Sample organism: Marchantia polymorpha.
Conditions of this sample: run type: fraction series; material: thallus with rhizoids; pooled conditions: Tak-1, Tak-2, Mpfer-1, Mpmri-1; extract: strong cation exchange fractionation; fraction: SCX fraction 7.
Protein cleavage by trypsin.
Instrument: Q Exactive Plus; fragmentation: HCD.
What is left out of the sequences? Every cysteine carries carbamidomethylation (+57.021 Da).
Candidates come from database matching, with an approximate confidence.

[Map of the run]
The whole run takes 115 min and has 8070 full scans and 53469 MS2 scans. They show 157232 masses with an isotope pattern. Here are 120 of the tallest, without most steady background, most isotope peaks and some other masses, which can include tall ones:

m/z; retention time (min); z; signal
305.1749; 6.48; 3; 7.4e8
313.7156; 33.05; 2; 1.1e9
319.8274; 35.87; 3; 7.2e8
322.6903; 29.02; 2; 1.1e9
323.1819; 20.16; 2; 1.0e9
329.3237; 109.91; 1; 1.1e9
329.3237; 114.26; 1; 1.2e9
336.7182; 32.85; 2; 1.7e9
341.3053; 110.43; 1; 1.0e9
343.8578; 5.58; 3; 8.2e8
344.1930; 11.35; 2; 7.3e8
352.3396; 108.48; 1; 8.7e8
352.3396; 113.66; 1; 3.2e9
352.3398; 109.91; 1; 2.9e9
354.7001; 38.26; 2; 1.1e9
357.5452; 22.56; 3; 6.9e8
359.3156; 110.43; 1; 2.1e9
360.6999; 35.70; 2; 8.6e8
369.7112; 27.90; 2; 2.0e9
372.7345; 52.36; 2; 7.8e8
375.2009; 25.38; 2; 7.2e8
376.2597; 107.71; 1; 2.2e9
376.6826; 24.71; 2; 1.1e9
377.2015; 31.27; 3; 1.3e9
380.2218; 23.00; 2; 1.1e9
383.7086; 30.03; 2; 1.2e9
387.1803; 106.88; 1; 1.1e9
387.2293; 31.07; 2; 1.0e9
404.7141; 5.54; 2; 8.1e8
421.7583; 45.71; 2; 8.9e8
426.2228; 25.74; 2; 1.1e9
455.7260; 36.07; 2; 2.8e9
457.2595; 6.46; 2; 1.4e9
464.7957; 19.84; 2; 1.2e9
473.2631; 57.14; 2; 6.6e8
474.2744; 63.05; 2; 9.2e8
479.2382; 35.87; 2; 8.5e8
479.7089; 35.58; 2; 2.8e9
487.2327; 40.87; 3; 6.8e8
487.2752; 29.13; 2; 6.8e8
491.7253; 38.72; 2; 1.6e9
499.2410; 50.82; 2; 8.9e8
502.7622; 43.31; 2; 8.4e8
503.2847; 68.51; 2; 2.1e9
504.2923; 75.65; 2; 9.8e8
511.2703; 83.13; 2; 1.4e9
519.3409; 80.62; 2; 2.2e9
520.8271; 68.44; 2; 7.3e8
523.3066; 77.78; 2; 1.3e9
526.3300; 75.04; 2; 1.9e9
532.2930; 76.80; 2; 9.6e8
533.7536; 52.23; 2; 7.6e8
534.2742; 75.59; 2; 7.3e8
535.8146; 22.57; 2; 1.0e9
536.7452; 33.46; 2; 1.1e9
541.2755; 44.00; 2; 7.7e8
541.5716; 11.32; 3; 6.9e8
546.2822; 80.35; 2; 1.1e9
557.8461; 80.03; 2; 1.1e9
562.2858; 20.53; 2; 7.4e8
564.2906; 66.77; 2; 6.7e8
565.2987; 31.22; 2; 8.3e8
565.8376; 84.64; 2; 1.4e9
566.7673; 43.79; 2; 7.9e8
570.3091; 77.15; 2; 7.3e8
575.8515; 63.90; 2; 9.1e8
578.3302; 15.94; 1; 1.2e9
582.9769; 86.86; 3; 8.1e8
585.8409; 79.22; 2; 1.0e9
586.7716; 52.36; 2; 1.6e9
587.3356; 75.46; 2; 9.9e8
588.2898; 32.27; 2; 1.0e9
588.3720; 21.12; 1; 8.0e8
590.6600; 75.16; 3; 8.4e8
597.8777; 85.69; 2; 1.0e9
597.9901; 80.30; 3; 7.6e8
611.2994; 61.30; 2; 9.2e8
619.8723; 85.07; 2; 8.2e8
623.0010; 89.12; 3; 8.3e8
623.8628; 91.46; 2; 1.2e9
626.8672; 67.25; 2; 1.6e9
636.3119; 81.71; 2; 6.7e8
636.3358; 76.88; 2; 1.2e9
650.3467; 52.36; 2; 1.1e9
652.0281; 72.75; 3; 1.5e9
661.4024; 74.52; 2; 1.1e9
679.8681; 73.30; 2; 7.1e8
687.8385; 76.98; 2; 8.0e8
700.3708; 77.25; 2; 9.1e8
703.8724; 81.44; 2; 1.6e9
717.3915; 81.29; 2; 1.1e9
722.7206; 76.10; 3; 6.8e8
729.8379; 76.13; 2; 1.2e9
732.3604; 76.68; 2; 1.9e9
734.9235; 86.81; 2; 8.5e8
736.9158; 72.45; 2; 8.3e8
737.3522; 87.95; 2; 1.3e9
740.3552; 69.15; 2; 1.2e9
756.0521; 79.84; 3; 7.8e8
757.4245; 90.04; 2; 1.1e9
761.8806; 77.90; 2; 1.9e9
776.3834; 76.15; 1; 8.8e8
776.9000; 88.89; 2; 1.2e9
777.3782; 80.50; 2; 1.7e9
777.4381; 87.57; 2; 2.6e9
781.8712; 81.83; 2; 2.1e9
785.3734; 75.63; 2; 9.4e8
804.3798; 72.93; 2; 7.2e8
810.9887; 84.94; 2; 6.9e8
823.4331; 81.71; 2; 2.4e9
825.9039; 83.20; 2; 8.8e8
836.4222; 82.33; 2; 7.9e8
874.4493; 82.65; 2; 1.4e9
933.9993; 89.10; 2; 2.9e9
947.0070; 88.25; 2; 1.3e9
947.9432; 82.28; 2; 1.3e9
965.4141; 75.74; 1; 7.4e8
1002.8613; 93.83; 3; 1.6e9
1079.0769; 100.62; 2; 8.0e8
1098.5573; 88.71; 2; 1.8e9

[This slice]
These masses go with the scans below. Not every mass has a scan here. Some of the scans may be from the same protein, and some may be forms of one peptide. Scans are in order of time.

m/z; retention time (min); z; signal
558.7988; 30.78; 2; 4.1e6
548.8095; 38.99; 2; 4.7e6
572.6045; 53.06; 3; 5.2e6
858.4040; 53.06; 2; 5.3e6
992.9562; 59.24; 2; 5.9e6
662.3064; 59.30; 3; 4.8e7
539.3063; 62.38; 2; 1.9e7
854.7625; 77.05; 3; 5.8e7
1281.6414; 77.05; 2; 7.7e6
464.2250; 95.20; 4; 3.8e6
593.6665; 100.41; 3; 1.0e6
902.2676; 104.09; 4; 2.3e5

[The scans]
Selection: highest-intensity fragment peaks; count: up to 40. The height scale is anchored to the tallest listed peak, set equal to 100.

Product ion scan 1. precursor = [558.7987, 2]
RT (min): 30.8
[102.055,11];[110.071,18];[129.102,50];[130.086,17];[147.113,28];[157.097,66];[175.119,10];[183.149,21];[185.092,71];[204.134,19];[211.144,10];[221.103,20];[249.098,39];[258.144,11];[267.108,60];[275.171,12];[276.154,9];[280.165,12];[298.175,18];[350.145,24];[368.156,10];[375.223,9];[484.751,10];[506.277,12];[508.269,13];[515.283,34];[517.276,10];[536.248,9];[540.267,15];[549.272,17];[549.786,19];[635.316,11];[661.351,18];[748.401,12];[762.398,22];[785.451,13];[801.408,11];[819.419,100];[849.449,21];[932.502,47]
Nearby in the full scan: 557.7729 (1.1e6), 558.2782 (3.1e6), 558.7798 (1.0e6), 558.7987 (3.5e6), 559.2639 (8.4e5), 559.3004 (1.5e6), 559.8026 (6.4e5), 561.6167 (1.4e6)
Interpreted peaks: 147.113: y1 +K; 276.154: y2 +E; 375.223: y3 +V; 661.351: y6 +SAQ; 762.398: y7 +T; 819.419: y8 +G; 932.502: y9 +L; 515.283: y10++ +P; 185.092: b2 +SP; 298.175: b3 +L; 129.102: y1-H2O; 130.086: y1-NH3; 258.144: y2-H2O; 801.408: y8-H2O; 506.277: y10-H2O++; 280.165: b3-H2O; 157.097: a2; 183.149: PL-CO internal; 211.144: PL internal; 102.055: imm E
Top candidate: SPLGTSAQVEK - 99%
Protein: Uncharacterized protein (AXG93_3102s1480, A0A176W9S1)
Looks chimeric with: EHTLVNM(+15.99)AGK, charge 2, m/z 558.28; its peaks: 204.134: y2; 267.108: b2; 275.171: y3; 368.156: b3; 536.248: y5; 635.316: y6; 748.401: y7; 849.449: y8

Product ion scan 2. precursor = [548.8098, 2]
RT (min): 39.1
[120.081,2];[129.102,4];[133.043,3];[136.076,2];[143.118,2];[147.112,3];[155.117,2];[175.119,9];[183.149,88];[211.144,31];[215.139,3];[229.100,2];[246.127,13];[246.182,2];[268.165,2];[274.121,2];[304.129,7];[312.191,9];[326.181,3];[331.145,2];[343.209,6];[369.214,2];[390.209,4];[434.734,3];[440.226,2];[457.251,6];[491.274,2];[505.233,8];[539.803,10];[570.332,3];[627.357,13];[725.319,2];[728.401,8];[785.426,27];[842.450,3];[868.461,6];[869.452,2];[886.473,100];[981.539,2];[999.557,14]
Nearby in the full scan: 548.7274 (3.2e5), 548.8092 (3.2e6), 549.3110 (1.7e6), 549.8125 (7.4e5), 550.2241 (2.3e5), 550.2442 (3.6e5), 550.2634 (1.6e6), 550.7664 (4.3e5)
Interpreted peaks: 175.119: y1 +R; 343.209: y3 +PA; 457.251: y4 +N; 570.332: y5 +I; 627.357: y6 +G; 728.401: y7 +T; 785.426: y8 +G; 886.473: y9 +T; 999.557: y10 +I; 211.144: b2 +PI; 312.191: b3 +T; 369.214: b4 +G; 326.181: y3-NH3; 440.226: y4-NH3; 868.461: y9-H2O; 869.452: y9-NH3; 434.734: y9-H2O++; 981.539: y10-H2O; 491.274: y10-H2O++; 183.149: a2; 539.803: p-H2O++; 215.139: IT internal
Top candidate: PITGTGINPAR - 99%
Protein: Uncharacterized protein (AXG93_3102s1480, A0A176W9S1)

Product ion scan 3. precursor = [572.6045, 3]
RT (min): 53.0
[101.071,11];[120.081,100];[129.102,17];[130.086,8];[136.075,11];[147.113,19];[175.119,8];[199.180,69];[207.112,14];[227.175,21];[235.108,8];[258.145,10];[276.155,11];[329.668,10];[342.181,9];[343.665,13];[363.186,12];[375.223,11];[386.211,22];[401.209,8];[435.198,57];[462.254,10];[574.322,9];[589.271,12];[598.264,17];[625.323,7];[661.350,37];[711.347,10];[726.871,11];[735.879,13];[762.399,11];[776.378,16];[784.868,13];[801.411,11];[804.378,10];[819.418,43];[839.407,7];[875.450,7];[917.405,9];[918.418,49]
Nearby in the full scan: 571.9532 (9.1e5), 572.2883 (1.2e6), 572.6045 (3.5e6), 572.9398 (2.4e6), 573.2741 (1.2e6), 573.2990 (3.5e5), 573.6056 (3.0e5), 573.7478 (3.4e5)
Compared with scan 1, this peptide measures about 599.21 Da heavier. The peaks in common include that scan's y1, y2, y3, y6, y7 and y8.
Interpreted peaks: 147.113: y1 +K; 276.155: y2 +E; 375.223: y3 +V; 574.322: y5 +AQ; 661.350: y6 +S; 762.399: y7 +T; 819.418: y8 +G; 784.868: y14++; 235.108: b2 +FS; 129.102: y1-H2O; 130.086: y1-NH3; 258.145: y2-H2O; 801.411: y8-H2O; 401.209: y8-H2O++; 735.879: y14-H3PO4++; 589.271: b5-H3PO4; 343.665: b6-H3PO4++; 598.264: b11-H2O++; 207.112: a2; 101.071: imm Q; 120.081: imm F
Top candidate: FSERS(+79.97)PLGTSAQVEK - 95%
Protein: Uncharacterized protein (AXG93_3102s1480, A0A176W9S1)

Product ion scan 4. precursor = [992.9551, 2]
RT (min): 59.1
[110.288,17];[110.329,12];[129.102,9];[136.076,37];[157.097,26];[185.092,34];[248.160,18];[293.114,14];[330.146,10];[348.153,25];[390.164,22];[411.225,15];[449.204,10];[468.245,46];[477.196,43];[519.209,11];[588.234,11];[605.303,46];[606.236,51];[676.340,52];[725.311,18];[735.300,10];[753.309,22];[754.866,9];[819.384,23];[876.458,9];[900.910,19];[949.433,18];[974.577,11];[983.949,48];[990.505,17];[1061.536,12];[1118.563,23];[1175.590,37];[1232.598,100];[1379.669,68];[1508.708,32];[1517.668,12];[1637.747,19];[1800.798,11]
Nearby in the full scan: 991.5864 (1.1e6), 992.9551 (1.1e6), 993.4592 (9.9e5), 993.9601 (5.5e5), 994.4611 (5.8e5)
Interpreted peaks: 248.160: y2 +TK; 411.225: y3 +Y; 468.245: y4 +G; 605.303: y5 +H; 676.340: y6 +A; 876.458: y8 +TV; 990.505: y9 +N; 1061.536: y10 +A; 1118.563: y11 +G; 1175.590: y12 +G; 1232.598: y13 +G; 1379.669: y14 +F; 1508.708: y15 +E; 754.866: y15++; 1637.747: y16 +E; 819.384: y16++; 1800.798: y17 +Y; 900.910: y17++; 949.433: y18++ +P; 185.092: b2 +SP; 348.153: b3 +Y; 477.196: b4 +E; 606.236: b5 +E; 753.309: b6 +F; 1517.668: b15; 129.102: y1-H2O; 330.146: b3-H2O; 588.234: b5-H2O; 735.300: b6-H2O; 157.097: a2; 449.204: a4; 725.311: a6; 983.949: p-H2O++; 293.114: YE internal; 390.164: PYE internal; 519.209: PYEE internal; 136.076: imm Y
Top candidate: SPYEEFGGGANTVAHGYTK - 99%
Protein: Uncharacterized protein (AXG93_3102s1480, A0A176W9S1)

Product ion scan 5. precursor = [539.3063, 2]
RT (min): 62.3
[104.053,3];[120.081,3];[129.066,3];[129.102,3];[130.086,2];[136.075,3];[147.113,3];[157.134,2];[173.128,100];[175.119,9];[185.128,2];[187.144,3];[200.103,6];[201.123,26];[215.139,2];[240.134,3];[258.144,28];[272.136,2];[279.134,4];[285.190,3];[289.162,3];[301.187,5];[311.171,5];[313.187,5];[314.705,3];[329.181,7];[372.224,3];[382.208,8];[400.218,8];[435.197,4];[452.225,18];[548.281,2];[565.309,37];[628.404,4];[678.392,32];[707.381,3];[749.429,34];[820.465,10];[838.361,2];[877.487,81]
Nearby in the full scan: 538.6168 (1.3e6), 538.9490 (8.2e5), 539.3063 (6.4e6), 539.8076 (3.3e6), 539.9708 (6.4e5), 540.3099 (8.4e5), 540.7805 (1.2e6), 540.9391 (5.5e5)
Interpreted peaks: 175.119: y1 +R; 289.162: y2 +N; 452.225: y3 +Y; 565.309: y4 +I; 678.392: y5 +I; 749.429: y6 +A; 820.465: y7 +A; 877.487: y8 +G; 201.123: b2 +SL; 258.144: b3 +G; 329.181: b4 +A; 400.218: b5 +A; 272.136: y2-NH3; 435.197: y3-NH3; 548.281: y4-NH3; 240.134: b3-H2O; 311.171: b4-H2O; 382.208: b5-H2O; 173.128: a2; 301.187: a4; 372.224: a5; 129.066: GA internal; 157.134: AI-CO internal; 185.128: AI internal; 200.103: GAA internal; 313.187: LGAA internal; 136.075: imm Y
Top candidate: SLGAAIIYNR - 99%
Protein: Uncharacterized protein (AXG93_3102s1480, A0A176W9S1)

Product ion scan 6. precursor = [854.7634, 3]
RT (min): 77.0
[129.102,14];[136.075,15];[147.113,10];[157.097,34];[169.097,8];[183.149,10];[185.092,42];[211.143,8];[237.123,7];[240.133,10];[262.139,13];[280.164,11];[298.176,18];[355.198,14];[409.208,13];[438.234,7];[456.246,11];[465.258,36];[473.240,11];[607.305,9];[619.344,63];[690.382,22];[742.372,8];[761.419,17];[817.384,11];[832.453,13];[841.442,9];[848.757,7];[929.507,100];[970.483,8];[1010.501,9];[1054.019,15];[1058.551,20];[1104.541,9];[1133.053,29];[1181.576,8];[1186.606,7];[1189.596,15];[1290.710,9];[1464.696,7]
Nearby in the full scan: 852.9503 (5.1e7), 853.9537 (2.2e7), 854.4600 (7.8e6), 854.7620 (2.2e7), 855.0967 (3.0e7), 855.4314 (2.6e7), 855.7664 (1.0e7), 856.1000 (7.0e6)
Against scan 1, the neutral mass is about 1445.69 Da heavier. Shared peaks include scan 1's b2, b3 and y1.
Interpreted peaks: 147.113: y1 +K; 262.139: y2 +D; 409.208: y3 +F; 619.344: y5 +PL; 690.382: y6 +A; 761.419: y7 +A; 832.453: y8 +A; 929.507: y9 +P; 465.258: y9++; 1058.551: y10 +E; 1186.606: y11 +Q; 1464.696: y13 +DY; 1010.501: y18++; 1054.019: y19++ +S; 1104.541: y20++ +T; 1133.053: y21++ +G; 1189.596: y22++ +L; 185.092: b2 +SP; 298.176: b3 +L; 355.198: b4 +G; 456.246: b5 +T; 742.372: b8 +SAQ; 841.442: b9 +V; 970.483: b10 +E; 607.305: b12++ +KD; 817.384: b15++ +YQE; 129.102: y1-H2O; 280.164: b3-H2O; 438.234: b5-H2O; 157.097: a2; 848.757: p-H2O+++; 169.097: PA internal; 183.149: PL-CO internal; 211.143: PL internal; 240.133: PAA internal; 473.240: PLFD internal; 136.075: imm Y
Top candidate: SPLGTSAQVEKDYQEPAAAPLFDK - 99%
Protein: Uncharacterized protein (AXG93_3102s1480, A0A176W9S1)

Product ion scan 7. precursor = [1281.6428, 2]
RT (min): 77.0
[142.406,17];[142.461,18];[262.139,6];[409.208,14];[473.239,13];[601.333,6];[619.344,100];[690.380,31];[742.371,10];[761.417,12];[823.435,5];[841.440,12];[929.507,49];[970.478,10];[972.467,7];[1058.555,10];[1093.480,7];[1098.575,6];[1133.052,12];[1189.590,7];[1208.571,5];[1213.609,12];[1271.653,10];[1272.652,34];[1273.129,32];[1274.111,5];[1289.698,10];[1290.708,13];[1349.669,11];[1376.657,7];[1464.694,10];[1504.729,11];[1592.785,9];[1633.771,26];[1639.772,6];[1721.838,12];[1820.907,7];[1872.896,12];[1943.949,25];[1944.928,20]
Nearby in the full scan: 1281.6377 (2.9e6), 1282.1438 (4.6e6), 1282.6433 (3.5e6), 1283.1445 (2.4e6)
Same neutral mass as scan 6, in a different charge state and at about the same time. Recurring here: scan 6's y5, y6, y7, y9, y10, y13, y21++ and y22++.
Interpreted peaks: 262.139: y2 +DK; 409.208: y3 +F; 619.344: y5 +PL; 690.380: y6 +A; 761.417: y7 +A; 929.507: y9 +PA; 1058.555: y10 +E; 1349.669: y12 +YQ; 1464.694: y13 +D; 1592.785: y14 +K; 1721.838: y15 +E; 1820.907: y16 +V; 1133.052: y21++; 1189.590: y22++ +L; 742.371: b8; 841.440: b9 +V; 970.478: b10 +E; 1098.575: b11 +K; 1213.609: b12 +D; 1376.657: b13 +Y; 1504.729: b14 +Q; 1633.771: b15 +E; 1872.896: b18 +PAA; 1943.949: b19 +A; 972.467: b19++; 1208.571: b23++; 601.333: y5-H2O; 823.435: b9-H2O; 1273.129: p-NH3++; 473.239: PLFD internal
Top candidate: SPLGTSAQVEKDYQEPAAAPLFDK - 99%
Protein: Uncharacterized protein (AXG93_3102s1480, A0A176W9S1)

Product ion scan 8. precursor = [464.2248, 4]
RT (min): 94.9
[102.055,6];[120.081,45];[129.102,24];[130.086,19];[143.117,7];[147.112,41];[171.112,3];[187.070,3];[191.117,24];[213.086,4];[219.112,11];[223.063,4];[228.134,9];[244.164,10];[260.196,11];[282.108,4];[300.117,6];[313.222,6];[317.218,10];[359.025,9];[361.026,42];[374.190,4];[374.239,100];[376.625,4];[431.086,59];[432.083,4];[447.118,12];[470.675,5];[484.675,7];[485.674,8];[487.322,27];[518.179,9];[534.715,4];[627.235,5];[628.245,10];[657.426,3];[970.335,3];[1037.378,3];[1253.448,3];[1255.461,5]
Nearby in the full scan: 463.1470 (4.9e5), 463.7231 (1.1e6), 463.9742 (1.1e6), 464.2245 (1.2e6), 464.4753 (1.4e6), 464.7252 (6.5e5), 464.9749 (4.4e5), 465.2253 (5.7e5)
Interpreted peaks: none made
Top candidate: no confident match

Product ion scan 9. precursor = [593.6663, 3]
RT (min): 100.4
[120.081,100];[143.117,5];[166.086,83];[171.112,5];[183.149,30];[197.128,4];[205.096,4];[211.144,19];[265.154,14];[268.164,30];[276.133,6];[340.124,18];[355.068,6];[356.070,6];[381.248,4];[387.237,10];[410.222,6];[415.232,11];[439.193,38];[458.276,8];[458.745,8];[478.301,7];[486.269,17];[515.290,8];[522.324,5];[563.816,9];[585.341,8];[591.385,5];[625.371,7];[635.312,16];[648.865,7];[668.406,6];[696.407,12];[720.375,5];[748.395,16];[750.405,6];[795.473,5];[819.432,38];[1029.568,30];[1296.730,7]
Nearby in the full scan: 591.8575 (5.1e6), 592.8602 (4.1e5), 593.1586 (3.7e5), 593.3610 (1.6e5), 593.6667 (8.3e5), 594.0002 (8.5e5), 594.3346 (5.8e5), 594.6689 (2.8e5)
Interpreted peaks: 166.086: y1 +F; 265.154: y2 +V; 340.124: b3 +DSH; 439.193: b4 +V; 635.312: b6 +PV; 748.395: b7 +L; 819.432: b8 +A; 410.222: b8++; 458.745: b9++ +P; 1029.568: b10 +L; 515.290: b10++; 563.816: b11++ +P; 1296.730: b13 +IG; 648.865: b13++; 143.117: IG-CO internal; 171.112: IG internal; 183.149: PL-CO internal; 197.128: VP internal; 205.096: GF internal; 211.144: PL internal; 268.164: PIG internal; 276.133: GFA internal; 381.248: PVLA internal; 415.232: PIGF internal; 478.301: PVLAP internal; 486.269: PIGFA internal; 585.341: PIGFAV internal; 591.385: PVLAPL internal; 625.371: PLPIGF internal; 120.081: imm F
Top candidate: DSHVPVLAPLPIGFAVF - 99%
Protein: Uncharacterized protein (AXG93_3102s1480, A0A176W9S1)

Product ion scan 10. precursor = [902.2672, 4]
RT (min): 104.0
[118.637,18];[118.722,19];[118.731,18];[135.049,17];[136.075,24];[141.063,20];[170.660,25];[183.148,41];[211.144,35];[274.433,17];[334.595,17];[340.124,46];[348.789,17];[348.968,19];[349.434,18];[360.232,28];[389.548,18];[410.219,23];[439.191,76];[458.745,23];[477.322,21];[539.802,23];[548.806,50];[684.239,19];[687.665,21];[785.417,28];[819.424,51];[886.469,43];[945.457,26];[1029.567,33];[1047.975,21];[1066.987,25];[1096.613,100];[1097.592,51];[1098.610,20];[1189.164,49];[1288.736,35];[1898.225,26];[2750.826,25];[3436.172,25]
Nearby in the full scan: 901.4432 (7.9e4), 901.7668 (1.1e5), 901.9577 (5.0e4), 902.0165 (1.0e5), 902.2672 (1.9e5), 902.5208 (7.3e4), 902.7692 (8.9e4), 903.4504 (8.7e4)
Interpreted peaks: 785.417: y8; 886.469: y9 +T; 1096.613: y11 +PI; 548.806: y11++; 340.124: b3 +DSH; 439.191: b4 +V; 819.424: b8; 410.219: b8++; 458.745: b9++ +P; 1029.567: b10 +L; 539.802: y11-H2O++; 1189.164: b23-H2O++; 183.148: PL-CO internal; 211.144: PL internal
Top candidate: DSHVPVLAPLPIGFAVFLVHLATIPITGTGINPAR isolated at M+2 - 60%
Protein: Uncharacterized protein (AXG93_3102s1480, A0A176W9S1), if the peptide is right

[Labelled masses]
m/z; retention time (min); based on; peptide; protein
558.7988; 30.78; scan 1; SPLGTSAQVEK; Uncharacterized protein (A0A176W9S1)
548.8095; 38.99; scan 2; PITGTGINPAR; Uncharacterized protein (A0A176W9S1)
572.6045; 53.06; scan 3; FSERS(+79.97)PLGTSAQVEK; Uncharacterized protein (A0A176W9S1)
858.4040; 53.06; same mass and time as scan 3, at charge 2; FSERS(+79.97)PLGTSAQVEK; Uncharacterized protein (A0A176W9S1)
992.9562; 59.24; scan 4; SPYEEFGGGANTVAHGYTK; Uncharacterized protein (A0A176W9S1)
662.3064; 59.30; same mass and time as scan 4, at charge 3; SPYEEFGGGANTVAHGYTK; Uncharacterized protein (A0A176W9S1)
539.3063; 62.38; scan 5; SLGAAIIYNR; Uncharacterized protein (A0A176W9S1)
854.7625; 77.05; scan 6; SPLGTSAQVEKDYQEPAAAPLFDK; Uncharacterized protein (A0A176W9S1)
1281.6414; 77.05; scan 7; SPLGTSAQVEKDYQEPAAAPLFDK; Uncharacterized protein (A0A176W9S1)
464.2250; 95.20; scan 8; unassigned; -
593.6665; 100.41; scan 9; DSHVPVLAPLPIGFAVF; Uncharacterized protein (A0A176W9S1)
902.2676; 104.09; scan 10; DSHVPVLAPLPIGFAVFLVHLATIPITGTGINPAR isolated at M+2 (uncertain); Uncharacterized protein (A0A176W9S1), if the peptide is right

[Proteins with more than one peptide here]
- Scans 1, 2, 3, 4, 5, 6, 7 and 9: 7 peptides of Uncharacterized protein (AXG93_3102s1480, A0A176W9S1). These scans cover residues 15-42, 155-173, 203-219 and 227-247 of its 285 residues. Scan 10 may belong here too.